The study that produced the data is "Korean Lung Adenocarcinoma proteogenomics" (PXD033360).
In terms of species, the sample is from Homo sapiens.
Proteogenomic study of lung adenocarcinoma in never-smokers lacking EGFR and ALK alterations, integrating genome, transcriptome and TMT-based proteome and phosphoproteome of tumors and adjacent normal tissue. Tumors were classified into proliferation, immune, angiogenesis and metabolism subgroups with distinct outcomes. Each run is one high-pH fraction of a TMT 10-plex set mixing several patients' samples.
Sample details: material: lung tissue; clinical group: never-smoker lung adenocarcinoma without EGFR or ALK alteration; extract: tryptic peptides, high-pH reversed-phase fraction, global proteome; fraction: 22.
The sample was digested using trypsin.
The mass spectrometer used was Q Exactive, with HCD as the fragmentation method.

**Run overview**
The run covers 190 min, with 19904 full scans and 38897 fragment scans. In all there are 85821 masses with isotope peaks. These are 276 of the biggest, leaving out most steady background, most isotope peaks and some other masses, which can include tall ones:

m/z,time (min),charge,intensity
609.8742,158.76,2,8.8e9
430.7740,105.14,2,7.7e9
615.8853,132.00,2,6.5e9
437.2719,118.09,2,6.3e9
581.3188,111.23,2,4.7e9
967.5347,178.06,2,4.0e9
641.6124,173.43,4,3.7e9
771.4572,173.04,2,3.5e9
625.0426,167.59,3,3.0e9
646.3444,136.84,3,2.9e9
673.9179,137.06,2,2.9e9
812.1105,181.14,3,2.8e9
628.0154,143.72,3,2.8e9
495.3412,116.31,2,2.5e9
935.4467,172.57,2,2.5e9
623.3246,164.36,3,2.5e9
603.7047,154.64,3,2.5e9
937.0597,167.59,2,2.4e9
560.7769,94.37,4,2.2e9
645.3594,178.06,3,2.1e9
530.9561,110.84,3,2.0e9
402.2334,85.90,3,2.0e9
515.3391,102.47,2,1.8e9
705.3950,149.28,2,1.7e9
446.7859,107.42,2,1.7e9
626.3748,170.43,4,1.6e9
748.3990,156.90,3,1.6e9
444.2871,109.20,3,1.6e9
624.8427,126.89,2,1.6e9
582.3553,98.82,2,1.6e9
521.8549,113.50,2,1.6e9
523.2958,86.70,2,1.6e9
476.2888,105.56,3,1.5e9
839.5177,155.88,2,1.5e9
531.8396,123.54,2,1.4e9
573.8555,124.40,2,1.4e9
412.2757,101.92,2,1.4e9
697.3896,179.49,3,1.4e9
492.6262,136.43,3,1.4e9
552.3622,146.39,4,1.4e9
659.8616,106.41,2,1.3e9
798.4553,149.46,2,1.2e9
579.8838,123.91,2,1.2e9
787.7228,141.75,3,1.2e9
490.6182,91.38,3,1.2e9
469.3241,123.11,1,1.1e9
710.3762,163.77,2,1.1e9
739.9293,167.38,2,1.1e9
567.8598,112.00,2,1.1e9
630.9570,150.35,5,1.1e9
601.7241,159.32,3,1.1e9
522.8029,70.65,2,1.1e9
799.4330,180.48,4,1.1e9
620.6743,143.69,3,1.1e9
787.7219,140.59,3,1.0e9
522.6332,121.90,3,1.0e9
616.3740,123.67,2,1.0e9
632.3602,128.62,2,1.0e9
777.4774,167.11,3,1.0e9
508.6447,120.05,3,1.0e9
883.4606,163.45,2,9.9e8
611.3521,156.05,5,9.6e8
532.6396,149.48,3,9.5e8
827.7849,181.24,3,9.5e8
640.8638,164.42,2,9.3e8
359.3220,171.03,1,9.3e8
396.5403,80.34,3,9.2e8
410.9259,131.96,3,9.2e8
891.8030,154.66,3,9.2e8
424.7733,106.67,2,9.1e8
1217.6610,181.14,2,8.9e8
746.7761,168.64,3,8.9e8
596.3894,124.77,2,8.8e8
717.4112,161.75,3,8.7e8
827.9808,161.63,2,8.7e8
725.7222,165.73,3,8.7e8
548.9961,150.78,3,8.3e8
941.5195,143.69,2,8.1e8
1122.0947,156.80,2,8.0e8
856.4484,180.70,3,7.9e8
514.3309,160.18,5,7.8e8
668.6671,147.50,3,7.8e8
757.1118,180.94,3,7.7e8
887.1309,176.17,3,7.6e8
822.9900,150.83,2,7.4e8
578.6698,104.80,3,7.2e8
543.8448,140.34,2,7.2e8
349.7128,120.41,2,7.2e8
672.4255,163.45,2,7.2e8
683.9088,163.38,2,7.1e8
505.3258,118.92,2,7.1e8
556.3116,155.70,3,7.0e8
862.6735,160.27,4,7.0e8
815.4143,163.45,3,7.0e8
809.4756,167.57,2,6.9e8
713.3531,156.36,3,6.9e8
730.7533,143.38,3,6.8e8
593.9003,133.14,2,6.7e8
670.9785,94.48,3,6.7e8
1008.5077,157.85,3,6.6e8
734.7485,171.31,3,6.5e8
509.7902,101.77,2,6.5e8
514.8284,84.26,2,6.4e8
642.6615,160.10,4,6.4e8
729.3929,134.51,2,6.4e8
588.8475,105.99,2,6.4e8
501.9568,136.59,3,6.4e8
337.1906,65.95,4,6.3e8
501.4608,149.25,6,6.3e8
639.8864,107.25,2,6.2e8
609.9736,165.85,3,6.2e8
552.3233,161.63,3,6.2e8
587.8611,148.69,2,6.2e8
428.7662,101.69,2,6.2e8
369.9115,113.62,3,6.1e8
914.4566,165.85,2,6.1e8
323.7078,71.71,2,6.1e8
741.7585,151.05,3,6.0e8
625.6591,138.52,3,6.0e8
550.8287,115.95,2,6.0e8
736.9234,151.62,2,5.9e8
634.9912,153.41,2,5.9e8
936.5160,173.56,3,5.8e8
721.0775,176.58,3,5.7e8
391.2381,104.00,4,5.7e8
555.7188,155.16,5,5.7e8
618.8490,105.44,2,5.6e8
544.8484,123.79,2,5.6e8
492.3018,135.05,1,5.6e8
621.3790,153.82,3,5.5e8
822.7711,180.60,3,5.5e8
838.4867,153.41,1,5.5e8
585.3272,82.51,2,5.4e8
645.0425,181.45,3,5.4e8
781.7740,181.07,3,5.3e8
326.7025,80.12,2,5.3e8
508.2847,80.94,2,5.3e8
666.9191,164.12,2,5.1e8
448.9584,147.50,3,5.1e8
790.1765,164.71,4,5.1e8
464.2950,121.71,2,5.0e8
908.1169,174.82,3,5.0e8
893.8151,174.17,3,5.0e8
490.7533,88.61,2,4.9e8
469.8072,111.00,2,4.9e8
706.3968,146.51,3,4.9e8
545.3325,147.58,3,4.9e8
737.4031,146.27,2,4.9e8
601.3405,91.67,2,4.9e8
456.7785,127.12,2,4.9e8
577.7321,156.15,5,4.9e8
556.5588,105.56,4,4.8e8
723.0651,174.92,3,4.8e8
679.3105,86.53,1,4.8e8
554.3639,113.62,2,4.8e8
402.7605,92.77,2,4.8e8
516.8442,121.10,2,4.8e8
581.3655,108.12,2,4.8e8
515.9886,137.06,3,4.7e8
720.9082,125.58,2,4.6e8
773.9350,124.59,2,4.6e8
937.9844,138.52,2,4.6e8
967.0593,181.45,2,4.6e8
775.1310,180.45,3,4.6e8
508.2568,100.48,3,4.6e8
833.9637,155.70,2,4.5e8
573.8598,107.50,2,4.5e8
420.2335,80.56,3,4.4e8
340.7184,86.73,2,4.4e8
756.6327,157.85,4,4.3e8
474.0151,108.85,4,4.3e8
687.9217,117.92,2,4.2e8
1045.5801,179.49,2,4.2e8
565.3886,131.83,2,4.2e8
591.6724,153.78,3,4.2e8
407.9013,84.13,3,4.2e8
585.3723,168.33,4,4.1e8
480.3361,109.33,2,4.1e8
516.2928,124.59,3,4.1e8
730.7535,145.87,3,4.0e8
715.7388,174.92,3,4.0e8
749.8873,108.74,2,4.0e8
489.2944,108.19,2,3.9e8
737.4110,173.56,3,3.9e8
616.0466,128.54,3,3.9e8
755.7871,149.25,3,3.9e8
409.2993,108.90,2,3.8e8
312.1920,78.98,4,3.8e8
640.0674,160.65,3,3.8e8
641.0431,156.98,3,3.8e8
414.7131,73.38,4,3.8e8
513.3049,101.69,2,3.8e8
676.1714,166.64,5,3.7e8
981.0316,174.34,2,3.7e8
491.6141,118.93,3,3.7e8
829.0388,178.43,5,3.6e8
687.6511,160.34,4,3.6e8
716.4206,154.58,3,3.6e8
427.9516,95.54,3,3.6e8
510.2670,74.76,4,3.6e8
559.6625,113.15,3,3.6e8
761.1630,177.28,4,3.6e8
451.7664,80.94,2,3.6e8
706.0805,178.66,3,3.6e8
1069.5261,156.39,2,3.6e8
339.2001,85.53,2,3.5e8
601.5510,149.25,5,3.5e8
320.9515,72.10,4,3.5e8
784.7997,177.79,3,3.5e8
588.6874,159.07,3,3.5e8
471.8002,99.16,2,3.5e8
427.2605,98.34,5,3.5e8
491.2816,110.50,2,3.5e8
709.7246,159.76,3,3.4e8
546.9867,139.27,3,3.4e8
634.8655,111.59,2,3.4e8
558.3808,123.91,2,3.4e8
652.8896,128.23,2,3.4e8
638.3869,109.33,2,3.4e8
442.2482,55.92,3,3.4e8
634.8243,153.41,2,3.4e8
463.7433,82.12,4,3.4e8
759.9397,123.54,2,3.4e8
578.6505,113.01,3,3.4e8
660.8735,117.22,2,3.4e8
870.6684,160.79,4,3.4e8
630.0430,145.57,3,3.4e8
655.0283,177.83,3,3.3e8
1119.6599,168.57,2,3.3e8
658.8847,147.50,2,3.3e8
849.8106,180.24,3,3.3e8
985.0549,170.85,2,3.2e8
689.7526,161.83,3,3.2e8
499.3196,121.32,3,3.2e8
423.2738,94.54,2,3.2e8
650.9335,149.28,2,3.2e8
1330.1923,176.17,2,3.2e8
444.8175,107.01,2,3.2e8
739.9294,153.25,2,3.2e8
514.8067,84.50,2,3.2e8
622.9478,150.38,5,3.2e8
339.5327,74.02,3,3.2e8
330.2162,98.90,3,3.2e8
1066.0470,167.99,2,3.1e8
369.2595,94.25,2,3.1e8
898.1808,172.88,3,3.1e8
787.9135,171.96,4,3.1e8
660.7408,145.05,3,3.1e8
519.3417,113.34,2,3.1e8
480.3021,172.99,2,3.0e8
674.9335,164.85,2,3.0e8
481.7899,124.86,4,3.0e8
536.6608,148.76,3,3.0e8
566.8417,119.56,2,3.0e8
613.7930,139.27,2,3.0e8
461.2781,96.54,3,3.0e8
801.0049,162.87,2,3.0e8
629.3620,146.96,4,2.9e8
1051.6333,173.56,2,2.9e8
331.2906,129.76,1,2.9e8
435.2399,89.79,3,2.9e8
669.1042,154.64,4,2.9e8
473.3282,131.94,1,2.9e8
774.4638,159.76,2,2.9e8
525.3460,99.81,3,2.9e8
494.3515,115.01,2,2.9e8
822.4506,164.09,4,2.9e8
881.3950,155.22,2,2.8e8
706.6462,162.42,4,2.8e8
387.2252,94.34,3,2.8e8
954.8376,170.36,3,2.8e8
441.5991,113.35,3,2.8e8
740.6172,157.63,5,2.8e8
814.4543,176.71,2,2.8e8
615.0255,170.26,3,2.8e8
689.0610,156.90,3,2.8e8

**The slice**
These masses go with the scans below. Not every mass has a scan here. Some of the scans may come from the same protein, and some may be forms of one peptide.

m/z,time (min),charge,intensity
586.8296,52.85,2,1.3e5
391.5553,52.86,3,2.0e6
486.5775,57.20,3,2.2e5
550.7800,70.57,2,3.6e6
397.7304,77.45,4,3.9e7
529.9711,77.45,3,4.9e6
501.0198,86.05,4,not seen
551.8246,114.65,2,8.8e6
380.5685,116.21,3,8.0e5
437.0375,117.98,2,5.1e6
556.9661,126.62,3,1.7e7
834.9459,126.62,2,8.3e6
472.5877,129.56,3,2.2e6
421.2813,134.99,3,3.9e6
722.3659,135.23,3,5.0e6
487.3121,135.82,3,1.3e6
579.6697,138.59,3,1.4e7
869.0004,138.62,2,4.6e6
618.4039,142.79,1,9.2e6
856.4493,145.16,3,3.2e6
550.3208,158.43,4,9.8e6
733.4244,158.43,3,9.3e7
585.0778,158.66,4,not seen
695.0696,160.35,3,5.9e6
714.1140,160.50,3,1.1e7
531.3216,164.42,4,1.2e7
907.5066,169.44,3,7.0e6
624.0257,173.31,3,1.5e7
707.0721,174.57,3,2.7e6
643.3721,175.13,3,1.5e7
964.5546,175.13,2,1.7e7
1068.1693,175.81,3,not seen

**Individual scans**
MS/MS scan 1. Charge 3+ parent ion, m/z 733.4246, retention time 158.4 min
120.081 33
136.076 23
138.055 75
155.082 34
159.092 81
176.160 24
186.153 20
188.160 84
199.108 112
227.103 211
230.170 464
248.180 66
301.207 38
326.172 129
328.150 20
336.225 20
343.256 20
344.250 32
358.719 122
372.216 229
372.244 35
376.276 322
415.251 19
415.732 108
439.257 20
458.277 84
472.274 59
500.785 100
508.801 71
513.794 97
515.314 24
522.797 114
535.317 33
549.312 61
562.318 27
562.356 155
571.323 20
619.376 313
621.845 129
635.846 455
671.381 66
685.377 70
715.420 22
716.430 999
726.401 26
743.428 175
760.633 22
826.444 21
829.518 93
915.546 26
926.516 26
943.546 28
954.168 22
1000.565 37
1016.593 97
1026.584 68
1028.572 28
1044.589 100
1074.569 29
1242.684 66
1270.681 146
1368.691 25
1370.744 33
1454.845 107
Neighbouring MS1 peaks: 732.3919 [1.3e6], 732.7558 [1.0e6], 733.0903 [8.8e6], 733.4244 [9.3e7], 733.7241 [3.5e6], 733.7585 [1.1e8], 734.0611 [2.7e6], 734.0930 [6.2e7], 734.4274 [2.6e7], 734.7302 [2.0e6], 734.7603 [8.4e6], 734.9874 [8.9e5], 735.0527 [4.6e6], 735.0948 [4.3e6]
Assignment: (tmt)-RELDSITPEVLPGWK(tmt) [99%]
Protein: MICOS complex subunit MIC60 (IMMT, Q16891)
Interpreted peaks: 376.276 is y1 +K(tmt); 562.356 is y2 +W; 619.376 is y3 +G; 716.430 is y4 +P; 358.719 is y4(2+); 829.518 is y5 +L; 515.314 is b2 +(tmt)-RE; 743.428 is b4 +LD; 372.216 is b4(2+); 415.732 is b5(2+) +S; 943.546 is b6 +I; 472.274 is b6(2+); 1044.589 is b7 +T; 522.797 is b7(2+); 571.323 is b8(2+) +P; 1270.681 is b9 +E; 635.846 is b9(2+); 685.377 is b10(2+) +V; 726.401 is b4-NH3; 926.516 is b6-NH3; 1026.584 is b7-H2O; 513.794 is b7-H2O(2+); 562.318 is b8-H2O(2+); 915.546 is a6; 1016.593 is a7; 1242.684 is a9; 155.082 is internal PG; 199.108 is internal TP; 227.103 is internal PE; 326.172 is internal PEV; 328.150 is internal TPE; 439.257 is internal PEVL; 159.092 is imm(W); 230.170 is tag ion

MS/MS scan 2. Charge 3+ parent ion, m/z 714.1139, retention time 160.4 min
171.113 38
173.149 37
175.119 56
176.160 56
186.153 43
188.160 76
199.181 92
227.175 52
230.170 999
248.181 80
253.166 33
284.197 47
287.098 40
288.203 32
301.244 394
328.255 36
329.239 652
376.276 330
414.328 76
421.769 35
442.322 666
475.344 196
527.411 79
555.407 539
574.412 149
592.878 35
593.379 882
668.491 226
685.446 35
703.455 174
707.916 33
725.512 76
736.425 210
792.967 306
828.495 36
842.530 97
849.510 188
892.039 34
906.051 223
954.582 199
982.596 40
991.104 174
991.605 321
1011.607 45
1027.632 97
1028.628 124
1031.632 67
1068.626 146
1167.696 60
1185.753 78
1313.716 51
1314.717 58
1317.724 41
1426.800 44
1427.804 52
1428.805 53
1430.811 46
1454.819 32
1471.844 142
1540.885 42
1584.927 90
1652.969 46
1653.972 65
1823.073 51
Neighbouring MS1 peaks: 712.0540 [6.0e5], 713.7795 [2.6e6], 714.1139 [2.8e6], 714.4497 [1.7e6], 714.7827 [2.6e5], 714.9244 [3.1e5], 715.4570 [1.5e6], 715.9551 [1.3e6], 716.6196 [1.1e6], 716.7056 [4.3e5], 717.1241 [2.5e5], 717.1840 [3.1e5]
Assignment: (tmt)-VLIIGGGDGGVLREVVK(tmt) picked at isotope +1 [99%]
Protein: Spermidine synthase (SRM, P19623)
Interpreted peaks: 376.276 is y1 +K(tmt); 475.344 is y2 +V; 574.412 is y3 +V; 703.455 is y4 +E; 1185.753 is y9; 593.379 is y9(2+); 707.916 is y12(2+) +GGD; 1471.844 is y13 +G; 736.425 is y13(2+); 1584.927 is y14 +I; 792.967 is y14(2+); 849.510 is y15(2+) +I; 906.051 is y16(2+) +L; 329.239 is b1 +(tmt)-V; 442.322 is b2 +L; 555.407 is b3 +I; 668.491 is b4 +I; 725.512 is b5 +G; 954.582 is b8 +GGD; 1011.607 is b9 +G; 1068.626 is b10 +G; 1167.696 is b11 +V; 685.446 is y4-H2O; 842.530 is y5-NH3; 421.769 is y5-NH3(2+); 1454.819 is y13-NH3; 301.244 is a1; 414.328 is a2; 527.411 is a3; 171.113 is internal IG; 199.181 is internal LI-CO; 227.175 is internal LI; 284.197 is internal IIG; 287.098 is internal GGGD; 230.170 is tag ion

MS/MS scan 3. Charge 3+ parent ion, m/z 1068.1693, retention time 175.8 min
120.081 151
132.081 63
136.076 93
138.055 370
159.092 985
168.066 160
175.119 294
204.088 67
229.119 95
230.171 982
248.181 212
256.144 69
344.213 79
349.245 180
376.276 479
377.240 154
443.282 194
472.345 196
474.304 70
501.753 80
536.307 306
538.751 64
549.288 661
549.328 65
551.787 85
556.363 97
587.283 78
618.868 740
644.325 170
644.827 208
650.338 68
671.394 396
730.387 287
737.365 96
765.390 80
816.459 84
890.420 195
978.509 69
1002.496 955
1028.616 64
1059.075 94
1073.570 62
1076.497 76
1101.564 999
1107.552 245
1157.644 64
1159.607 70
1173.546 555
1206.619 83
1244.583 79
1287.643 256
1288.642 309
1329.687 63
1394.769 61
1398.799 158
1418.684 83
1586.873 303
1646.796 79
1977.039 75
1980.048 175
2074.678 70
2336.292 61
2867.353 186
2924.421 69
Assignment: (tmt)-NVLDSEDVWMVEFYAPWC(cam)GHC(cam)K(tmt) picked at isotope +2 [99%]
Protein: Protein disulfide-isomerase A6 (PDIA6, Q15084)
Interpreted peaks: 376.276 is y1 +K(tmt); 536.307 is y2 +C(cam); 730.387 is y4 +GH; 890.420 is y5 +C(cam); 1076.497 is y6 +W; 538.751 is y6(2+); 1173.546 is y7 +P; 587.283 is y7(2+); 1244.583 is y8 +A; 344.213 is b1 +(tmt)-N; 443.282 is b2 +V; 556.363 is b3 +L; 671.394 is b4 +D; 1002.496 is b7 +SED; 1101.564 is b8 +V; 1287.643 is b9 +W; 1418.684 is b10 +M; 1646.796 is b12 +VE; 1073.570 is a8; 229.119 is internal LD; 120.081 is imm(F); 136.076 is imm(Y); 159.092 is imm(W); 230.171 is tag ion; 1288.642 is b9 isotope

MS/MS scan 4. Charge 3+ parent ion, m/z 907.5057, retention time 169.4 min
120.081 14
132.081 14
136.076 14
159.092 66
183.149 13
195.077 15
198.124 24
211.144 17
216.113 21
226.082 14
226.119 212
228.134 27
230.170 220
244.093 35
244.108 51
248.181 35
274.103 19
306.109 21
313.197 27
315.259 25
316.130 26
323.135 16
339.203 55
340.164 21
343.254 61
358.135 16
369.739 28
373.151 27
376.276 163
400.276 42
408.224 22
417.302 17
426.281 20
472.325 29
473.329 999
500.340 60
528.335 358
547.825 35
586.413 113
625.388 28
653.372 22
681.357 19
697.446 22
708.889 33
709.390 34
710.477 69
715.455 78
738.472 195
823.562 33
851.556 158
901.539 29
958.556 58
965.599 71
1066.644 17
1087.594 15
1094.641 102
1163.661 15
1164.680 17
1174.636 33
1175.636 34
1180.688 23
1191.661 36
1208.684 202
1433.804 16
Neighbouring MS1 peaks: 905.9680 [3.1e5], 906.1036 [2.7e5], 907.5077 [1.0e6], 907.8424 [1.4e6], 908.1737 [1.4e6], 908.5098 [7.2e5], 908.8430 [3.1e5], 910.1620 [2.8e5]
Assignment: (tmt)-LGQPLLNENPQLSEGWEIPK(tmt) [99%]
Protein: Zinc finger CCHC domain-containing protein 8 (ZCCHC8, Q6NZY4)
Interpreted peaks: 376.276 is y1 +K(tmt); 473.329 is y2 +P; 586.413 is y3 +I; 715.455 is y4 +E; 901.539 is y5 +W; 958.556 is y6 +G; 1087.594 is y7 +E; 1174.636 is y8 +S; 343.254 is b1 +(tmt)-L; 400.276 is b2 +G; 528.335 is b3 +Q; 625.388 is b4 +P; 738.472 is b5 +L; 851.556 is b6 +L; 965.599 is b7 +N; 1094.641 is b8 +E; 1208.684 is b9 +N; 1433.804 is b11 +PQ; 697.446 is y4-H2O; 1191.661 is b9-NH3; 315.259 is a1; 500.340 is a3; 710.477 is a5; 823.562 is a6; 1066.644 is a8; 1180.688 is a9; 183.149 is internal PL-CO; 198.124 is internal QP-CO; 211.144 is internal PL; 216.113 is internal GW-CO; 226.082 is internal NE-H2O; 226.119 is internal QP; 228.134 is internal LN; 244.093 is internal NE; 244.108 is internal GW; 274.103 is internal SEG; 316.130 is internal WE; 339.203 is internal QPL; 340.164 is internal NPQ; 358.135 is internal NEN; 373.151 is internal EGW; 681.357 is internal PLLNEN; 159.092 is imm(W); 230.170 is tag ion; 1175.636 is y8 isotope

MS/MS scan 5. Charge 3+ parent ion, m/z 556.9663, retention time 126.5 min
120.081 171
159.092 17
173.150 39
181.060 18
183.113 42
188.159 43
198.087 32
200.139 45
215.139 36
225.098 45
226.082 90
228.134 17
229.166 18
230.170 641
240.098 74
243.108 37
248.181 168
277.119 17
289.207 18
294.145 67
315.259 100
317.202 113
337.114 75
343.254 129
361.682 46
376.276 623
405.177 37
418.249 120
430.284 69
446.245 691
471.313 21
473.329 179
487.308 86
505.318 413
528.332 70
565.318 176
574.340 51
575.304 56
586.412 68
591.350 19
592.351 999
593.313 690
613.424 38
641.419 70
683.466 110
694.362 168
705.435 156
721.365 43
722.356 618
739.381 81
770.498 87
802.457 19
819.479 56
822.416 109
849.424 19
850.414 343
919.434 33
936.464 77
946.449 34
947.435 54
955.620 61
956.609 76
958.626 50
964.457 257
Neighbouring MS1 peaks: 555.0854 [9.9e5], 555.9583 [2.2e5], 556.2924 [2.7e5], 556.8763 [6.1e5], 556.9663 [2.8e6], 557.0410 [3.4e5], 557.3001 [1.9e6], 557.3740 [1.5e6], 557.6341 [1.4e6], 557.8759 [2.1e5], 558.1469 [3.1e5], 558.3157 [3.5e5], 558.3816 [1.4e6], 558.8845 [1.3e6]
Assignment: (tmt)-SEFEQNLSEK(tmt) [99%]
Protein: MICOS complex subunit MIC60 (IMMT, Q16891)
Interpreted peaks: 376.276 is y1 +K(tmt); 505.318 is y2 +E; 592.351 is y3 +S; 705.435 is y4 +L; 819.479 is y5 +N; 317.202 is b1 +(tmt)-S; 446.245 is b2 +E; 593.313 is b3 +F; 722.356 is b4 +E; 850.414 is b5 +Q; 964.457 is b6 +N; 487.308 is y2-H2O; 574.340 is y3-H2O; 802.457 is y5-NH3; 575.304 is b3-H2O; 946.449 is b6-H2O; 947.435 is b6-NH3; 289.207 is a1; 418.249 is a2; 565.318 is a3; 694.362 is a4; 822.416 is a5; 936.464 is a6; 200.139 is internal NL-CO; 228.134 is internal NL; 243.108 is internal QN; 277.119 is internal EF; 405.177 is internal FEQ; 120.081 is imm(F); 230.170 is tag ion

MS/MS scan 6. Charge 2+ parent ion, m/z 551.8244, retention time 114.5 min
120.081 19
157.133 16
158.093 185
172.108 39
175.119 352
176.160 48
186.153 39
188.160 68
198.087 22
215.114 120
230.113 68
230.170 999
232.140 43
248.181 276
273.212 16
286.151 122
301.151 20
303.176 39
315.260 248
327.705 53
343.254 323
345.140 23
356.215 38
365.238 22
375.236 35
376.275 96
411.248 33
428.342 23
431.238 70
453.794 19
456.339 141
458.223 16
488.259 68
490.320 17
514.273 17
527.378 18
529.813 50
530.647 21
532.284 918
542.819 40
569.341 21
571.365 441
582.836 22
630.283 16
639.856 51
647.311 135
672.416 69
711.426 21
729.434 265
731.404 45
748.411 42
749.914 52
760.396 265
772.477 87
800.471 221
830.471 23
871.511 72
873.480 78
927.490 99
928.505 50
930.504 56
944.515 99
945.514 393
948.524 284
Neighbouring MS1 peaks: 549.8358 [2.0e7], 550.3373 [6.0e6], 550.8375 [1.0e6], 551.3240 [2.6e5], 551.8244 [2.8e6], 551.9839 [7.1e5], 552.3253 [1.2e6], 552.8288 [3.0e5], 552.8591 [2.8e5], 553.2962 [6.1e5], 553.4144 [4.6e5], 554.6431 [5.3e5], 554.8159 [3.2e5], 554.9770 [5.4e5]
Assignment: (tmt)-ILDTGAAGR [99%]
Protein: Protein disulfide-isomerase A6 (PDIA6, Q15084)
Interpreted peaks: 175.119 is y1 +R; 232.140 is y2 +G; 303.176 is y3 +A; 431.238 is y5 +GA; 532.284 is y6 +T; 647.311 is y7 +D; 760.396 is y8 +L; 343.254 is b1 +(tmt)-I; 456.339 is b2 +L; 571.365 is b3 +D; 672.416 is b4 +T; 729.434 is b5 +G; 800.471 is b6 +A; 871.511 is b7 +A; 158.093 is y1-NH3; 215.114 is y2-NH3; 286.151 is y3-NH3; 514.273 is y6-H2O; 630.283 is y7-NH3; 711.426 is b5-H2O; 315.260 is a1; 428.342 is a2; 772.477 is a6; 542.819 is parent-H2O(2+); 230.113 is internal TGA; 301.151 is internal TGAA; 345.140 is internal DTGA; 230.170 is tag ion

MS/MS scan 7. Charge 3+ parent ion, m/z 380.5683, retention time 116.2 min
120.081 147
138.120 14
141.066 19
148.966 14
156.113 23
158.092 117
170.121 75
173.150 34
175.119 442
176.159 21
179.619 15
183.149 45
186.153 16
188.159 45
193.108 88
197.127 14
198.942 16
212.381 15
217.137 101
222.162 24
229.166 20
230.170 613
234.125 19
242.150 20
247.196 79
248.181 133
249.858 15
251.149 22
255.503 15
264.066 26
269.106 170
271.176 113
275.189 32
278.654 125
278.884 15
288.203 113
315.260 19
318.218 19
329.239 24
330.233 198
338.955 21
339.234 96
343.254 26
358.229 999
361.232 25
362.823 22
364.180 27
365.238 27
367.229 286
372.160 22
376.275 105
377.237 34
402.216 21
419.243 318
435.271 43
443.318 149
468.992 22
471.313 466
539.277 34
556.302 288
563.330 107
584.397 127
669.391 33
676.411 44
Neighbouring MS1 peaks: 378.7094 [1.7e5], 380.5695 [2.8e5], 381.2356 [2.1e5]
Assignment: (tmt)-QIIHMLR [99%]
Protein: Ankyrin repeat domain-containing protein 54 (ANKRD54, Q6NXT1)
Interpreted peaks: 175.119 is y1 +R; 288.203 is y2 +L; 419.243 is y3 +M; 556.302 is y4 +H; 278.654 is y4(2+); 669.391 is y5 +I; 358.229 is b1 +(tmt)-Q; 471.313 is b2 +I; 584.397 is b3 +I; 361.232 is b4(2+) +H; 158.092 is y1-NH3; 271.176 is y2-NH3; 402.216 is y3-NH3; 539.277 is y4-NH3; 330.233 is a1; 443.318 is a2; 251.149 is internal IH; 269.106 is internal HM; 230.170 is tag ion

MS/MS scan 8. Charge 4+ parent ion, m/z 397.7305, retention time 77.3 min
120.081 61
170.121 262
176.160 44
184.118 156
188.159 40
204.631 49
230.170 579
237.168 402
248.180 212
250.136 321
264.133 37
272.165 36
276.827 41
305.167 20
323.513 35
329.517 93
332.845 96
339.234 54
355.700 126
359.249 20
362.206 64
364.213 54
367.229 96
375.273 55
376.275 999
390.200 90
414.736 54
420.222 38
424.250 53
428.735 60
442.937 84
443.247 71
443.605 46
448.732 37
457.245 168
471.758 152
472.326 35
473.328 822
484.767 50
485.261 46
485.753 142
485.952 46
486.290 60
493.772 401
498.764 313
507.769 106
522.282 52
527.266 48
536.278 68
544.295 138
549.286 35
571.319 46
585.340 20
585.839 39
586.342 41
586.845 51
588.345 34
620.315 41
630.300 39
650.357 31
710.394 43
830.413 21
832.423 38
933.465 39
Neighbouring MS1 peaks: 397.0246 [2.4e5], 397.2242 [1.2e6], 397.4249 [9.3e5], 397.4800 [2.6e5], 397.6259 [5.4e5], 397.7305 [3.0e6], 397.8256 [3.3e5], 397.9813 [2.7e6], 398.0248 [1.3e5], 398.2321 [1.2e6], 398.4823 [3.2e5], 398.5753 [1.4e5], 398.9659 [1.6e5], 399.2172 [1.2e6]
Assignment: (tmt)-HGFREGTTPK(tmt) [99%]
Protein: Large ribosomal subunit protein eL37 (RPL37, P61927)
Interpreted peaks: 376.275 is y1 +K(tmt); 473.328 is y2 +P; 237.168 is y2(2+); 367.229 is b1 +(tmt)-H; 184.118 is b1(2+); 424.250 is b2 +G; 571.319 is b3 +F; 364.213 is b4(2+) +R; 428.735 is b5(2+) +E; 457.245 is b6(2+) +G; 305.167 is b6(3+); 507.769 is b7(2+) +T; 359.249 is y1-NH3; 710.394 is b4-NH3; 355.700 is b4-NH3(2+); 420.222 is b5-NH3(2+); 448.732 is b6-NH3(2+); 498.764 is b7-H2O(2+); 549.286 is b8-H2O(2+); 339.234 is a1; 120.081 is imm(F); 230.170 is tag ion

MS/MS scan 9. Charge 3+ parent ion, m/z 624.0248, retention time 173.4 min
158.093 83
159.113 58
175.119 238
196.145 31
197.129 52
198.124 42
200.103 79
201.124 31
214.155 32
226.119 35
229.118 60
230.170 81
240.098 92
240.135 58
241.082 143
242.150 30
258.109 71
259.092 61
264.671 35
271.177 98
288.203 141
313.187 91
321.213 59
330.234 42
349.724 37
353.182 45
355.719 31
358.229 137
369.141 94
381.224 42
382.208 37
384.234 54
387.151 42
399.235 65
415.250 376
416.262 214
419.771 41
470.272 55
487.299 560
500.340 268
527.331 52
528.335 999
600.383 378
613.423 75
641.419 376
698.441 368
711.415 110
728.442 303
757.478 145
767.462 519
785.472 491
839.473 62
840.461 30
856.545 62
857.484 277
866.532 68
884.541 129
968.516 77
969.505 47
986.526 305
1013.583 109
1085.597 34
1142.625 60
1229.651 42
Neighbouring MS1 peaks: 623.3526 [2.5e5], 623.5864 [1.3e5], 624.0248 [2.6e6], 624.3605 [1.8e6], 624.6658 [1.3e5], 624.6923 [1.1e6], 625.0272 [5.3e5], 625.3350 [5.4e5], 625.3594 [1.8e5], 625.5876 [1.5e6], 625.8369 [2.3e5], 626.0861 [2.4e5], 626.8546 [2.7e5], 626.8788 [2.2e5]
Assignment: (tmt)-QGLIGSVEEQLAQLR [99%]
Protein: Keratin, type I cytoskeletal 17 (KRT17, Q04695) (or a close relative), a common contaminant
Interpreted peaks: 175.119 is y1 +R; 288.203 is y2 +L; 416.262 is y3 +Q; 487.299 is y4 +A; 600.383 is y5 +L; 728.442 is y6 +Q; 857.484 is y7 +E; 986.526 is y8 +E; 1085.597 is y9 +V; 1229.651 is y11 +GS; 358.229 is b1 +(tmt)-Q; 415.250 is b2 +G; 528.335 is b3 +L; 641.419 is b4 +I; 698.441 is b5 +G; 785.472 is b6 +S; 884.541 is b7 +V; 1013.583 is b8 +E; 1142.625 is b9 +E; 158.093 is y1-NH3; 271.177 is y2-NH3; 399.235 is y3-NH3; 470.272 is y4-NH3; 711.415 is y6-NH3; 839.473 is y7-H2O; 840.461 is y7-NH3; 968.516 is y8-H2O; 969.505 is y8-NH3; 767.462 is b6-H2O; 866.532 is b7-H2O; 330.234 is a1; 500.340 is a3; 613.423 is a4; 757.478 is a6; 856.545 is a7; 200.103 is internal AQ; 201.124 is internal VE-CO; 214.155 is internal QL-CO; 229.118 is internal VE; 240.098 is internal EQ-H2O; 241.082 is internal EE-H2O; 242.150 is internal QL; 258.109 is internal EQ; 259.092 is internal EE; 313.187 is internal QLA; 369.141 is internal EEQ-H2O; 387.151 is internal EEQ; 230.170 is tag ion

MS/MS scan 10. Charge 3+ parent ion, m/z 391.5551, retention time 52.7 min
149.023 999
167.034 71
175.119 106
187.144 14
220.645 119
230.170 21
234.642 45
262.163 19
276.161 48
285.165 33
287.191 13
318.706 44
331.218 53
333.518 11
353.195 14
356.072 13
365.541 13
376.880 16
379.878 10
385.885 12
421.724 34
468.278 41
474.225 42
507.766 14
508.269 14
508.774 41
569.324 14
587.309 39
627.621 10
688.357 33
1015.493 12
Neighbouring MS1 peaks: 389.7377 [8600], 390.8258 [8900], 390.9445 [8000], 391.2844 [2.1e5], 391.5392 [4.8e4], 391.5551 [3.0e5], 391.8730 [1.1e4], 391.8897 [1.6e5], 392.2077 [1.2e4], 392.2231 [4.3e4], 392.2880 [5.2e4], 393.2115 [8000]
Assignment: (tmt)-THTLC(cam)RR [98%]
Protein: Large ribosomal subunit protein eL37 (RPL37, P61927)
Interpreted peaks: 175.119 is y1 +R; 353.195 is y5(2+); 331.218 is b1 +(tmt)-T; 468.278 is b2 +H; 234.642 is b2(2+); 569.324 is b3 +T; 285.165 is b3(2+); 421.724 is b5(2+) +LC(cam); 474.225 is y3-NH3; 587.309 is y4-NH3; 688.357 is y5-NH3; 276.161 is b3-H2O(2+); 385.885 is parent-NH3(3+); 230.170 is tag ion

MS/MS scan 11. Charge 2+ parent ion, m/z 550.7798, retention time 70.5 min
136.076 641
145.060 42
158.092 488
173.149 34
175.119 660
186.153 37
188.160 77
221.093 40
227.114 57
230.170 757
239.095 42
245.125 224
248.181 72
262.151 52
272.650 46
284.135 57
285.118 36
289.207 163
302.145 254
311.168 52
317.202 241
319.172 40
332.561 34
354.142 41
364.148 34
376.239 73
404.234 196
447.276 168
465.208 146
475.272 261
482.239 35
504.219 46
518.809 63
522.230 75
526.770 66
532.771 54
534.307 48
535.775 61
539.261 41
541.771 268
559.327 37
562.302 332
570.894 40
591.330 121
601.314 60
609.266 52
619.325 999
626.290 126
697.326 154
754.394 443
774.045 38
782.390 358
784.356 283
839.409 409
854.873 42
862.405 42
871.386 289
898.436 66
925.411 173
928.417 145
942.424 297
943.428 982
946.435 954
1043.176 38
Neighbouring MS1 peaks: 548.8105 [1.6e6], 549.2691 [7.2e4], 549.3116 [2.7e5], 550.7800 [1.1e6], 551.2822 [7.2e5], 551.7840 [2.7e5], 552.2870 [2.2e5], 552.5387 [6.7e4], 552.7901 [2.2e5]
Assignment: (tmt)-SSASGYGSR [99%]
Protein: SAFB-like transcription modulator (SLTM, Q9NWH9)
Interpreted peaks: 175.119 is y1 +R; 262.151 is y2 +S; 319.172 is y3 +G; 482.239 is y4 +Y; 539.261 is y5 +G; 626.290 is y6 +S; 697.326 is y7 +A; 784.356 is y8 +S; 317.202 is b1 +(tmt)-S; 404.234 is b2 +S; 475.272 is b3 +A; 562.302 is b4 +S; 619.325 is b5 +G; 782.390 is b6 +Y; 839.409 is b7 +G; 158.092 is y1-NH3; 245.125 is y2-NH3; 302.145 is y3-NH3; 465.208 is y4-NH3; 522.230 is y5-NH3; 609.266 is y6-NH3; 601.314 is b5-H2O; 289.207 is a1; 376.239 is a2; 447.276 is a3; 534.307 is a4; 591.330 is a5; 754.394 is a6; 541.771 is parent-H2O(2+); 145.060 is internal SG; 221.093 is internal GY; 136.076 is imm(Y); 230.170 is tag ion

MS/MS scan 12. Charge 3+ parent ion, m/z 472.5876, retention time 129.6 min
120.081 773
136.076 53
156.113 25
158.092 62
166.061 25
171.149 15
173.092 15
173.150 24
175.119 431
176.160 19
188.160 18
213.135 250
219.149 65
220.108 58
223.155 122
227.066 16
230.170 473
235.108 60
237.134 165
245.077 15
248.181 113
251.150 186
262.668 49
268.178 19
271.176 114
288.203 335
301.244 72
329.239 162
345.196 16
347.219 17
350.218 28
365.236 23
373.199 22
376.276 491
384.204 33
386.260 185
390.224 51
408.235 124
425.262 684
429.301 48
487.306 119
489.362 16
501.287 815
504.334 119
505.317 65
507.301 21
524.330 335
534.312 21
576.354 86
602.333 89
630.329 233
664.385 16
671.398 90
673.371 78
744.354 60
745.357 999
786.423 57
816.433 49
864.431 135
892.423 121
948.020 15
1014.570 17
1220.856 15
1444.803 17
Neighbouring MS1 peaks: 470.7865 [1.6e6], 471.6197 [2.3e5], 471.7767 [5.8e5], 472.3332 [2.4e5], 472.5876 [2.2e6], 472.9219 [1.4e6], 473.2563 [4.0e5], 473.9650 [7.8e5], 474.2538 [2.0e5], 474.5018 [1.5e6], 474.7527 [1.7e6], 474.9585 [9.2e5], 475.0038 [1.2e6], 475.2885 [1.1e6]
Assignment: (tmt)-VGDEDFVHLR [99%]
Protein: Cystatin-B (CSTB, P04080)
Interpreted peaks: 175.119 is y1 +R; 288.203 is y2 +L; 425.262 is y3 +H; 213.135 is y3(2+); 524.330 is y4 +V; 262.668 is y4(2+); 671.398 is y5 +F; 786.423 is y6 +D; 329.239 is b1 +(tmt)-V; 386.260 is b2 +G; 501.287 is b3 +D; 630.329 is b4 +E; 745.357 is b5 +D; 892.423 is b6 +F; 158.092 is y1-NH3; 271.176 is y2-NH3; 408.235 is y3-NH3; 507.301 is y4-NH3; 301.244 is a1; 602.333 is a4; 864.431 is a6; 223.155 is internal HL-CO; 227.066 is internal DE-H2O; 237.134 is internal VH; 245.077 is internal DE; 251.150 is internal HL; 350.218 is internal VHL; 384.204 is internal FVH; 120.081 is imm(F); 230.170 is tag ion

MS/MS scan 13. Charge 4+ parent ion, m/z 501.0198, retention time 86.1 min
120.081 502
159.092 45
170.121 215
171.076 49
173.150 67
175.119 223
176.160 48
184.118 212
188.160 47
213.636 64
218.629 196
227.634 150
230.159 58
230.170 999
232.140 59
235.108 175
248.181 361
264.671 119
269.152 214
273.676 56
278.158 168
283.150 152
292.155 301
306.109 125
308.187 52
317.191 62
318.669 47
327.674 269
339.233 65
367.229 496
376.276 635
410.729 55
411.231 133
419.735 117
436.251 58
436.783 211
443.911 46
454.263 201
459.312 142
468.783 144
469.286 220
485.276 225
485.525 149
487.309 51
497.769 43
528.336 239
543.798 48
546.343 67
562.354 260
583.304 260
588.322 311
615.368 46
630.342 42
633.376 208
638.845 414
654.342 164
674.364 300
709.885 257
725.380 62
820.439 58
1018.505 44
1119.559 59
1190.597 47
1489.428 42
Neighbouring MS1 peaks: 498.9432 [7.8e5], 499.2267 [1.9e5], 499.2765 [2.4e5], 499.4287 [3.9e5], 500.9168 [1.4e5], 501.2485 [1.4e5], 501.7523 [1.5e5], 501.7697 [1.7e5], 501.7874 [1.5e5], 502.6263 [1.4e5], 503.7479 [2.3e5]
Assignment: (tmt)-HSEAATAQREEWK(tmt) [99%]
Protein: Heterogeneous nuclear ribonucleoprotein D0 (HNRNPD, Q14103)
Interpreted peaks: 376.276 is y1 +K(tmt); 562.354 is y2 +W; 820.439 is y4 +EE; 588.322 is y7(2+) +AQR; 638.845 is y8(2+) +T; 674.364 is y9(2+) +A; 709.885 is y10(2+) +A; 367.229 is b1 +(tmt)-H; 184.118 is b1(2+); 454.263 is b2 +S; 227.634 is b2(2+); 583.304 is b3 +E; 292.155 is b3(2+); 654.342 is b4 +A; 327.674 is b4(2+); 725.380 is b5 +A; 543.798 is y6-H2O(2+); 436.251 is b2-H2O; 218.629 is b2-H2O(2+); 283.150 is b3-H2O(2+); 318.669 is b4-H2O(2+); 339.233 is a1; 159.092 is imm(W); 230.170 is tag ion

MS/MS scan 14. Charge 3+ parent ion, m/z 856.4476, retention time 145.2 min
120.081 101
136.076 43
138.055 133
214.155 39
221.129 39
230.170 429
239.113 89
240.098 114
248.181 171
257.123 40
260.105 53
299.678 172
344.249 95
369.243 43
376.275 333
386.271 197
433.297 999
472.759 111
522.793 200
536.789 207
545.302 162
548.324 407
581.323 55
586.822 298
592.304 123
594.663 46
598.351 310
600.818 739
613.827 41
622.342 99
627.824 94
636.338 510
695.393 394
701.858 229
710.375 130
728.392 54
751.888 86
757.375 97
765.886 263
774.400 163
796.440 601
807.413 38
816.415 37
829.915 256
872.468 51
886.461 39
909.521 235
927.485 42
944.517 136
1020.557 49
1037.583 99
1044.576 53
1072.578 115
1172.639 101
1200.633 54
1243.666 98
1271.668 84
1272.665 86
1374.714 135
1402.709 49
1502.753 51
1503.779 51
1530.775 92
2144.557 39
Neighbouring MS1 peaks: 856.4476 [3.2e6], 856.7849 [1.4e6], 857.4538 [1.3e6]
Assignment: (tmt)-RPDFAQQQAMQQLTFDGK(tmt) [90%]
Protein: pre-mRNA 3' end processing protein WDR33 (WDR33, Q9C0J8)
Interpreted peaks: 376.275 is y1 +K(tmt); 433.297 is y2 +G; 548.324 is y3 +D; 695.393 is y4 +F; 796.440 is y5 +T; 909.521 is y6 +L; 1037.583 is y7 +Q; 386.271 is b1 +(tmt)-R; 598.351 is b3 +PD; 299.678 is b3(2+); 944.517 is b6 +FAQ; 472.759 is b6(2+); 1072.578 is b7 +Q; 536.789 is b7(2+); 1200.633 is b8 +Q; 600.818 is b8(2+); 1271.668 is b9 +A; 636.338 is b9(2+); 1402.709 is b10 +M; 701.858 is b10(2+); 1530.775 is b11 +Q; 765.886 is b11(2+); 829.915 is b12(2+) +Q; 886.461 is b13(2+) +L; 1020.557 is y7-NH3; 581.323 is b3-NH3; 728.392 is b4-NH3; 927.485 is b6-NH3; 592.304 is b8-NH3(2+); 627.824 is b9-NH3(2+); 757.375 is b11-NH3(2+); 1044.576 is a7; 1172.639 is a8; 1243.666 is a9; 1374.714 is a10; 257.123 is internal QQ; 260.105 is internal MQ; 120.081 is imm(F); 230.170 is tag ion; 1272.665 is b9 isotope

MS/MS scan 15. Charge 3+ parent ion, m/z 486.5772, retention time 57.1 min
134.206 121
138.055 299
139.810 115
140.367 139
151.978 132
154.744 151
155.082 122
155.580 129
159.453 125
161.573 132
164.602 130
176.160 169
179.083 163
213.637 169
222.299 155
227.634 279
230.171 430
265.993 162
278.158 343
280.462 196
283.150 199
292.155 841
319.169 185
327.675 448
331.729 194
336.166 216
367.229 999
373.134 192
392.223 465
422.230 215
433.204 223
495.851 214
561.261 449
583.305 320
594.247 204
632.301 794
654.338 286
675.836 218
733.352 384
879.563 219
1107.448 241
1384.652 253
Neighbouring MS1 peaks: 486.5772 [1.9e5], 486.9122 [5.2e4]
Compared with scan 13, the neutral mass is about 543.34 Da lighter. The peaks in common include scan 13's b1, b2(2+), b3, b3(2+), b4 and b4(2+).
Assignment: (tmt)-HSEAATAQREE [99%]
Protein: Heterogeneous nuclear ribonucleoprotein D0 (HNRNPD, Q14103)
Interpreted peaks: 433.204 is y3 +REE; 561.261 is y4 +Q; 632.301 is y5 +A; 733.352 is y6 +T; 367.229 is b1 +(tmt)-H; 227.634 is b2(2+) +S; 583.305 is b3 +E; 292.155 is b3(2+); 654.338 is b4 +A; 327.675 is b4(2+); 283.150 is b3-H2O(2+); 230.171 is tag ion

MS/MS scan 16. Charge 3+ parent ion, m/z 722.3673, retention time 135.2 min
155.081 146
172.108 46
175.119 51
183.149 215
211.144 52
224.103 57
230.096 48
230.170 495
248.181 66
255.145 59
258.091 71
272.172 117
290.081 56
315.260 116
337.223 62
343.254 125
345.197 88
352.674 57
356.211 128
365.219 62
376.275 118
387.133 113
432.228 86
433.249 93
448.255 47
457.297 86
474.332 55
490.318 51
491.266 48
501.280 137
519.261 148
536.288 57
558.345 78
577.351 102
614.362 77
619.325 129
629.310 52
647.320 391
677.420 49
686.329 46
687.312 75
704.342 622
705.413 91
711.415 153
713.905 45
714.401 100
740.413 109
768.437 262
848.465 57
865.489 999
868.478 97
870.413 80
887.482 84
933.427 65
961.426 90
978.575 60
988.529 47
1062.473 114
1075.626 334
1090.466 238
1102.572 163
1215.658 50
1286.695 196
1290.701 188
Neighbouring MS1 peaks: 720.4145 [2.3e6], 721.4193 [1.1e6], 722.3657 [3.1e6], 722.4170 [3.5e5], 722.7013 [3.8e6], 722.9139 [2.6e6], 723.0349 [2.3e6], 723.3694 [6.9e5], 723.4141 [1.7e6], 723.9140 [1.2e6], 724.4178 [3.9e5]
Assignment: (tmt)-DSSQGPC(cam)EPLPGPLTQPR [99%]
Protein: Protein transport protein Sec16A (SEC16A, O15027)
Interpreted peaks: 175.119 is y1 +R; 272.172 is y2 +P; 501.280 is y4 +TQ; 614.362 is y5 +L; 711.415 is y6 +P; 356.211 is y6(2+); 768.437 is y7 +G; 865.489 is y8 +P; 433.249 is y8(2+); 978.575 is y9 +L; 1075.626 is y10 +P; 345.197 is b1 +(tmt)-D; 432.228 is b2 +S; 519.261 is b3 +S; 647.320 is b4 +Q; 704.342 is b5 +G; 961.426 is b7 +PC(cam); 1090.466 is b8 +E; 255.145 is y2-NH3; 848.465 is y8-NH3; 629.310 is b4-H2O; 686.329 is b5-H2O; 687.312 is b5-NH3; 491.266 is a3; 619.325 is a4; 933.427 is a7; 1062.473 is a8; 155.081 is internal GP; 183.149 is internal PL-CO; 211.144 is internal PL; 230.096 is internal PC(cam)-CO; 258.091 is internal PC(cam); 290.081 is internal C(cam)E; 365.219 is internal PLPG; 387.133 is internal PC(cam)E; 230.170 is tag ion

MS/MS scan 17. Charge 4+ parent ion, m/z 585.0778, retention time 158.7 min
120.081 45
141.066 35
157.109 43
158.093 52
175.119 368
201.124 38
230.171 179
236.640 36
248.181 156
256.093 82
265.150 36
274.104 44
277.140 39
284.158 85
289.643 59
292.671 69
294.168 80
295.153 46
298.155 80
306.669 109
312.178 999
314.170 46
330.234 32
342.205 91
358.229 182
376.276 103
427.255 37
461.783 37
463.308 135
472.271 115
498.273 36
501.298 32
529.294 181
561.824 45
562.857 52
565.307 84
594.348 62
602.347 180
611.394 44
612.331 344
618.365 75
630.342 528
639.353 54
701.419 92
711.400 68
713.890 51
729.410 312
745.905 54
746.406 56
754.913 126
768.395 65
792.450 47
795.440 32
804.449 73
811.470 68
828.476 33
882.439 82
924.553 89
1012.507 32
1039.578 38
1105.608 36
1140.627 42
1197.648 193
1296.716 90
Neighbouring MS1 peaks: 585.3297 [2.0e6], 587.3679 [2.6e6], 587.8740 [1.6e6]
Assignment: (tmt)-QNGTVVGTDIAELLLRDHR picked at isotope +1 [99%]
Protein: Protein transport protein Sec16A (SEC16A, O15027)
Interpreted peaks: 175.119 is y1 +R; 312.178 is y2 +H; 461.783 is y7(2+); 561.824 is y9(2+) +AE; 618.365 is y10(2+) +I; 754.913 is y13(2+) +GTD; 804.449 is y14(2+) +V; 358.229 is b1 +(tmt)-Q; 472.271 is b2 +N; 529.294 is b3 +G; 630.342 is b4 +T; 729.410 is b5 +V; 828.476 is b6 +V; 157.109 is y1-H2O; 158.093 is y1-NH3; 294.168 is y2-H2O; 295.153 is y2-NH3; 792.450 is y6-NH3; 1105.608 is y9-NH3; 745.905 is y13-H2O(2+); 746.406 is y13-NH3(2+); 795.440 is y14-H2O(2+); 612.331 is b4-H2O; 711.400 is b5-H2O; 330.234 is a1; 501.298 is a3; 602.347 is a4; 701.419 is a5; 201.124 is internal TV; 256.093 is internal GTD-H2O; 274.104 is internal GTD; 314.170 is internal IAE; 427.255 is internal IAEL; 230.171 is tag ion

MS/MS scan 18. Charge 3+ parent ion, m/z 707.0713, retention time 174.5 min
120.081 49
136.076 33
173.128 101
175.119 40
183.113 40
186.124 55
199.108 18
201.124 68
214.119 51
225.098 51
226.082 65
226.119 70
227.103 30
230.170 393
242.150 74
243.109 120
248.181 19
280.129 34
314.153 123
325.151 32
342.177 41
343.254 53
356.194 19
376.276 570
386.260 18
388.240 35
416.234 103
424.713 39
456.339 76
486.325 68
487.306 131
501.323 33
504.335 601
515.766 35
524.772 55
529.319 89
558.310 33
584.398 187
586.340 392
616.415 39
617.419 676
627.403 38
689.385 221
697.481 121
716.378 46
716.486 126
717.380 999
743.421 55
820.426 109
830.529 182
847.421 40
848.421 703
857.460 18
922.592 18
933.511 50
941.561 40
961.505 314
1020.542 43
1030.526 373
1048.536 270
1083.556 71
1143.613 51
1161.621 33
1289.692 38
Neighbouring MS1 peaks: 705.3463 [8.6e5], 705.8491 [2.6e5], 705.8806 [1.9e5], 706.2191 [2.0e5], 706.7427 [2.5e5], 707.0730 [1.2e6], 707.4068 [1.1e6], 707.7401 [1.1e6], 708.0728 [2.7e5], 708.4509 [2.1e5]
Assignment: (tmt)-GELGMMLSLQNVIQK(tmt) [99%]
Protein: Armadillo repeat-containing protein 1 (ARMC1, Q9NVT9)
Interpreted peaks: 376.276 is y1 +K(tmt); 504.335 is y2 +Q; 617.419 is y3 +I; 716.486 is y4 +V; 830.529 is y5 +N; 416.234 is b2 +(tmt)-GE; 529.319 is b3 +L; 586.340 is b4 +G; 717.380 is b5 +M; 848.421 is b6 +M; 961.505 is b7 +L; 1048.536 is b8 +S; 1161.621 is b9 +L; 486.325 is y2-H2O; 487.306 is y2-NH3; 941.561 is y6-NH3; 1030.526 is b8-H2O; 1143.613 is b9-H2O; 388.240 is a2; 501.323 is a3; 689.385 is a5; 820.426 is a6; 933.511 is a7; 1020.542 is a8; 173.128 is internal LS-CO; 183.113 is internal LS-H2O; 186.124 is internal NV-CO; 201.124 is internal LS; 214.119 is internal NV; 242.150 is internal LQ; 243.109 is internal QN; 342.177 is internal QNV; 356.194 is internal LQN; 230.170 is tag ion

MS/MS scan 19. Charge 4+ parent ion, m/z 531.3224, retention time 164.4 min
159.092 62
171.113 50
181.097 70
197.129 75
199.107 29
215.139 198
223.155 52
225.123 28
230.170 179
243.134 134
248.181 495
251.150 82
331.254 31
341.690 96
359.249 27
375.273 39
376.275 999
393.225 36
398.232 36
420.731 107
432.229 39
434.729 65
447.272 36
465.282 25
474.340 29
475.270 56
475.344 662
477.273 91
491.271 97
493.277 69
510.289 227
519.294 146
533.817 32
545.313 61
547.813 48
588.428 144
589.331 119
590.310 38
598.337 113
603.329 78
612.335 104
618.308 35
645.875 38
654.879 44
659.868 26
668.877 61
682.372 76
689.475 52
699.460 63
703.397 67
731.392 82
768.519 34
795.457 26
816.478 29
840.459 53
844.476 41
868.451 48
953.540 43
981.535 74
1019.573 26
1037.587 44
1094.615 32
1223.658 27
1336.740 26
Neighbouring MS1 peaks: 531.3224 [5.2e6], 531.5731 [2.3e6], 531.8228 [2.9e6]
Assignment: (tmt)-ELIHISDWLPTLVK(tmt) [99%]
Protein: Arylsulfatase B (ARSB, P15848)
Interpreted peaks: 376.275 is y1 +K(tmt); 475.344 is y2 +V; 588.428 is y3 +L; 689.475 is y4 +T; 1037.587 is b7; 519.294 is b7(2+); 1223.658 is b8 +W; 612.335 is b8(2+); 1336.740 is b9 +L; 668.877 is b9(2+); 359.249 is y1-NH3; 768.519 is y5-H2O; 1019.573 is b7-H2O; 510.289 is b7-H2O(2+); 603.329 is b8-H2O(2+); 659.868 is b9-H2O(2+); 171.113 is internal PT-CO; 181.097 is internal PT-H2O; 197.129 is internal TL-H2O; 199.107 is internal PT; 215.139 is internal TL; 223.155 is internal IH-CO; 251.150 is internal IH; 159.092 is imm(W); 230.170 is tag ion

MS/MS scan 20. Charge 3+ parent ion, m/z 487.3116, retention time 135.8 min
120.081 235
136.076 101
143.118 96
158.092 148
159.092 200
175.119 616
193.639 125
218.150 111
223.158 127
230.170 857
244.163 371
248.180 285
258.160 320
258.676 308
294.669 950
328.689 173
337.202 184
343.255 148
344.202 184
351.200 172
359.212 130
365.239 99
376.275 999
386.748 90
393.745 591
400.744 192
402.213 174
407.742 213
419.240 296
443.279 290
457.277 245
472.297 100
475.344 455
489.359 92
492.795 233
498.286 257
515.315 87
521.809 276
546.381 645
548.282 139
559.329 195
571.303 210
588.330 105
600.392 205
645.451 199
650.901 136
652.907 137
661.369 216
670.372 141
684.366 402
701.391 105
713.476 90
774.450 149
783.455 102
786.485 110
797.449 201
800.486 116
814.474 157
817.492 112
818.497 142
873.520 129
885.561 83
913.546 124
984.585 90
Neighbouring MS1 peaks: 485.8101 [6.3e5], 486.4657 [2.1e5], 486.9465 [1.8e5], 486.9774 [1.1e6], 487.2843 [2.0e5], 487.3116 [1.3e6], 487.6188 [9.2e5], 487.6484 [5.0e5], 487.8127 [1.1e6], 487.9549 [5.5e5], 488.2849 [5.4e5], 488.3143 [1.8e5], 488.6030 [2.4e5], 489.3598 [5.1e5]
Assignment: (tmt)-GAMVVLRAGK(tmt) [30%]
Protein: Cytochrome c oxidase assembly factor 8 (COA8, Q96IL0), if the peptide is right
Interpreted peaks: 376.275 is y1 +K(tmt); 588.330 is b4; 800.486 is b6 +VL; 230.170 is tag ion

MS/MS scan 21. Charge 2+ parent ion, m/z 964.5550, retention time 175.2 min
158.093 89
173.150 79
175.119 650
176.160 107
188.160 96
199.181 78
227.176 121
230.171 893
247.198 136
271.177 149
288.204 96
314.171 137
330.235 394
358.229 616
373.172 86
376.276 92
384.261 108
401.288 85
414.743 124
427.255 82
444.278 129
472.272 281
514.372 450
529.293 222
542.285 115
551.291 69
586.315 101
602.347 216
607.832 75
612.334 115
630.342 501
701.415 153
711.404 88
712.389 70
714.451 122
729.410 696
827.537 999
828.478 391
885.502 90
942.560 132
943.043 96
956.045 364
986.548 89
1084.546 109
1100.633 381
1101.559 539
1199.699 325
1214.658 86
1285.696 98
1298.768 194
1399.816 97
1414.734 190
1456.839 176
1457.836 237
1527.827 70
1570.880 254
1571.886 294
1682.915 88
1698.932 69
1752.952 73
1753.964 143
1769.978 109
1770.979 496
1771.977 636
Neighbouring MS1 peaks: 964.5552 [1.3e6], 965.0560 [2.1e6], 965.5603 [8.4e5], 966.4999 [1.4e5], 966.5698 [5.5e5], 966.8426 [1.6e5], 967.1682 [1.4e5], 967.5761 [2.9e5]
Assignment: (tmt)-QNGTVVGTDIAELLLR [99%]
Protein: Protein transport protein Sec16A (SEC16A, O15027)
Interpreted peaks: 175.119 is y1 +R; 288.204 is y2 +L; 401.288 is y3 +L; 514.372 is y4 +L; 714.451 is y6 +AE; 827.537 is y7 +I; 942.560 is y8 +D; 1100.633 is y10 +GT; 1199.699 is y11 +V; 1298.768 is y12 +V; 1399.816 is y13 +T; 1456.839 is y14 +G; 1570.880 is y15 +N; 358.229 is b1 +(tmt)-Q; 472.272 is b2 +N; 529.293 is b3 +G; 630.342 is b4 +T; 729.410 is b5 +V; 828.478 is b6 +V; 885.502 is b7 +G; 986.548 is b8 +T; 1214.658 is b10 +DI; 1285.696 is b11 +A; 1414.734 is b12 +E; 1527.827 is b13 +L; 158.093 is y1-NH3; 271.177 is y2-NH3; 384.261 is y3-NH3; 612.334 is b4-H2O; 711.404 is b5-H2O; 712.389 is b5-NH3; 1084.546 is b9-NH3; 330.235 is a1; 444.278 is a2; 602.347 is a4; 701.415 is a5; 956.045 is parent-NH3(2+); 199.181 is internal LL-CO; 227.176 is internal LL; 314.171 is internal IAE; 373.172 is internal VGTD; 427.255 is internal IAEL; 230.171 is tag ion; 1457.836 is y14 isotope; 1571.886 is y15 isotope

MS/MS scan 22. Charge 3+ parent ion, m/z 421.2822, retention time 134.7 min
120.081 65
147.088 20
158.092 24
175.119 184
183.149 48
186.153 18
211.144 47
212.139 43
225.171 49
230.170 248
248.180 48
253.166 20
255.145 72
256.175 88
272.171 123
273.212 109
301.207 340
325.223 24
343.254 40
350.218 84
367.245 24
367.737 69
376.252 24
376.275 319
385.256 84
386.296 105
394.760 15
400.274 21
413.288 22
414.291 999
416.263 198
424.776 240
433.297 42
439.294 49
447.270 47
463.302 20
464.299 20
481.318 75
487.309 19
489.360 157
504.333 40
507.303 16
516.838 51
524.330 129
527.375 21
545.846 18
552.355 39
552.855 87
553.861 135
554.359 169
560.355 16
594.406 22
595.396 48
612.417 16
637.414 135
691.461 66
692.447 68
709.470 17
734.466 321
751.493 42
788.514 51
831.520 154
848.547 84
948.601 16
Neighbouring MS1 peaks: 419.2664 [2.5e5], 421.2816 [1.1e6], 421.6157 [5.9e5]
Assignment: (tmt)-ALPPLRLPR [99%]
Protein: Vasorin (VASN, Q6EMK4)
Interpreted peaks: 175.119 is y1 +R; 272.171 is y2 +P; 385.256 is y3 +L; 751.493 is y6 +PLR; 376.252 is y6(2+); 848.547 is y7 +P; 424.776 is y7(2+); 481.318 is y8(2+) +L; 301.207 is b1 +(tmt)-A; 414.291 is b2 +L; 439.294 is b6(2+); 158.092 is y1-NH3; 255.145 is y2-NH3; 367.245 is y3-H2O; 524.330 is y4-NH3; 637.414 is y5-NH3; 734.466 is y6-NH3; 367.737 is y6-NH3(2+); 831.520 is y7-NH3; 416.263 is y7-NH3(2+); 273.212 is a1; 386.296 is a2; 183.149 is internal LP-CO; 211.144 is internal LP; 464.299 is internal PPLR; 230.170 is tag ion

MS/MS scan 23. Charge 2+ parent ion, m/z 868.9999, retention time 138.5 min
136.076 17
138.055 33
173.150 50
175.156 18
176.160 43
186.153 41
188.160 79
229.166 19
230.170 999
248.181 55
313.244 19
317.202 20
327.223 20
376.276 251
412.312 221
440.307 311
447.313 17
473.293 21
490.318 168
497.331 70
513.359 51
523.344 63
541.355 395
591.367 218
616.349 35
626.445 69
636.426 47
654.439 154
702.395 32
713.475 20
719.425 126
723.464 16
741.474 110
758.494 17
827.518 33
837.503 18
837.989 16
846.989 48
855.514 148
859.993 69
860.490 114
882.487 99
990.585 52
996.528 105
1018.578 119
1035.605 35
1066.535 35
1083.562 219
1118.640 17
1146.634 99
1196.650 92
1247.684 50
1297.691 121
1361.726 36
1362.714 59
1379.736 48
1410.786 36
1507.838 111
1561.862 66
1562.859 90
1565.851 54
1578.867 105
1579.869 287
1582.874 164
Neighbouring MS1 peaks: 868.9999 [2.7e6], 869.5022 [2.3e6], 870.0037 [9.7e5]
Assignment: (tmt)-PLTLSNYQTNK(tmt) [99%]
Protein: Cystatin-B (CSTB, P04080)
Interpreted peaks: 376.276 is y1 +K(tmt); 490.318 is y2 +N; 591.367 is y3 +T; 719.425 is y4 +Q; 882.487 is y5 +Y; 996.528 is y6 +N; 1083.562 is y7 +S; 1196.650 is y8 +L; 1297.691 is y9 +T; 1410.786 is y10 +L; 327.223 is b1 +(tmt)-P; 440.307 is b2 +L; 541.355 is b3 +T; 654.439 is b4 +L; 741.474 is b5 +S; 855.514 is b6 +N; 1018.578 is b7 +Y; 1146.634 is b8 +Q; 1247.684 is b9 +T; 1361.726 is b10 +N; 473.293 is y2-NH3; 702.395 is y4-NH3; 1066.535 is y7-NH3; 523.344 is b3-H2O; 636.426 is b4-H2O; 723.464 is b5-H2O; 837.503 is b6-H2O; 412.312 is a2; 513.359 is a3; 626.445 is a4; 713.475 is a5; 827.518 is a6; 990.585 is a7; 1118.640 is a8; 859.993 is parent-H2O(2+); 860.490 is parent-NH3(2+); 136.076 is imm(Y); 230.170 is tag ion

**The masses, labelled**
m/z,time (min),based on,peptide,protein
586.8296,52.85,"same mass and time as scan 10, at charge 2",(tmt)-THTLC(cam)RR,RPL37
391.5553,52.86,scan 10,(tmt)-THTLC(cam)RR,RPL37
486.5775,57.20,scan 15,(tmt)-HSEAATAQREE,HNRNPD
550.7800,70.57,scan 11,(tmt)-SSASGYGSR,SLTM
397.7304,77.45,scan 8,(tmt)-HGFREGTTPK(tmt),RPL37
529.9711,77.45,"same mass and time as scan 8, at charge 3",(tmt)-HGFREGTTPK(tmt),RPL37
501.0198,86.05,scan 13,(tmt)-HSEAATAQREEWK(tmt),HNRNPD
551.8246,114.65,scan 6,(tmt)-ILDTGAAGR,PDIA6
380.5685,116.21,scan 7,(tmt)-QIIHMLR,ANKRD54
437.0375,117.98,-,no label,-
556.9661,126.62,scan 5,(tmt)-SEFEQNLSEK(tmt),IMMT
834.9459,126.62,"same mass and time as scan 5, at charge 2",(tmt)-SEFEQNLSEK(tmt),IMMT
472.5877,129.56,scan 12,(tmt)-VGDEDFVHLR,CSTB
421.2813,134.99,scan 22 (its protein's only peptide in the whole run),(tmt)-ALPPLRLPR,VASN (rests on one peptide)
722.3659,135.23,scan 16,(tmt)-DSSQGPC(cam)EPLPGPLTQPR,SEC16A
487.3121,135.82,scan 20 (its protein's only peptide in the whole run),(tmt)-GAMVVLRAGK(tmt) (only a guess),"COA8, if the peptide is right (rests on one peptide)"
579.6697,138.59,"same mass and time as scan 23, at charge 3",(tmt)-PLTLSNYQTNK(tmt),CSTB
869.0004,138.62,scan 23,(tmt)-PLTLSNYQTNK(tmt),CSTB
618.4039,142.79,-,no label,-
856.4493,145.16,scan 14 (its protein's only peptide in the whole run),(tmt)-RPDFAQQQAMQQLTFDGK(tmt),WDR33 (rests on one peptide)
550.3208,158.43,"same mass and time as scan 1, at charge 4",(tmt)-RELDSITPEVLPGWK(tmt),IMMT
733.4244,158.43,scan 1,(tmt)-RELDSITPEVLPGWK(tmt),IMMT
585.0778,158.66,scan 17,(tmt)-QNGTVVGTDIAELLLRDHR picked at isotope +1,SEC16A
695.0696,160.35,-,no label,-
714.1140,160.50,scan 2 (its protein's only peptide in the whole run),(tmt)-VLIIGGGDGGVLREVVK(tmt) picked at isotope +1,SRM (rests on one peptide)
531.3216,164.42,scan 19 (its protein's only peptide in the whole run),(tmt)-ELIHISDWLPTLVK(tmt),ARSB (rests on one peptide)
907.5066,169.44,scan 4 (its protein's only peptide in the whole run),(tmt)-LGQPLLNENPQLSEGWEIPK(tmt),ZCCHC8 (rests on one peptide)
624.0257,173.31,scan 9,(tmt)-QGLIGSVEEQLAQLR,"KRT17 (or a close relative), a contaminant"
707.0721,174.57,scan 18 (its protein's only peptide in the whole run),(tmt)-GELGMMLSLQNVIQK(tmt),ARMC1 (rests on one peptide)
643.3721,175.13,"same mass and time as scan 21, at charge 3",(tmt)-QNGTVVGTDIAELLLR,SEC16A
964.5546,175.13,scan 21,(tmt)-QNGTVVGTDIAELLLR,SEC16A
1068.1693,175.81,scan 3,(tmt)-NVLDSEDVWMVEFYAPWC(cam)GHC(cam)K(tmt) picked at isotope +2,PDIA6

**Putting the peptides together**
- Scans 1 and 5: 2 peptides of MICOS complex subunit MIC60 (IMMT, Q16891). These scans cover residues 371-385 and 507-516 of its 758 residues.
- Scans 3 and 6: 2 peptides of Protein disulfide-isomerase A6 (PDIA6, Q15084). These scans cover residues 173-194 and 305-313 of its 440 residues.
- Scans 8 and 10: 2 peptides of Large ribosomal subunit protein eL37 (RPL37, P61927). These scans cover residues 15-21 and 76-85 of its 97 residues.
- Scans 12 and 23: 2 peptides of Cystatin-B (CSTB, P04080). These scans cover residues 59-68 and 79-89 of its 98 residues.
- Scans 13 and 15: 2 peptides of Heterogeneous nuclear ribonucleoprotein D0 (HNRNPD, Q14103). These scans cover residues 86-98 of its 355 residues.
- Scans 16, 17 and 21: 3 peptides of Protein transport protein Sec16A (SEC16A, O15027). These scans cover residues 101-118 and 1547-1565 of its 2357 residues.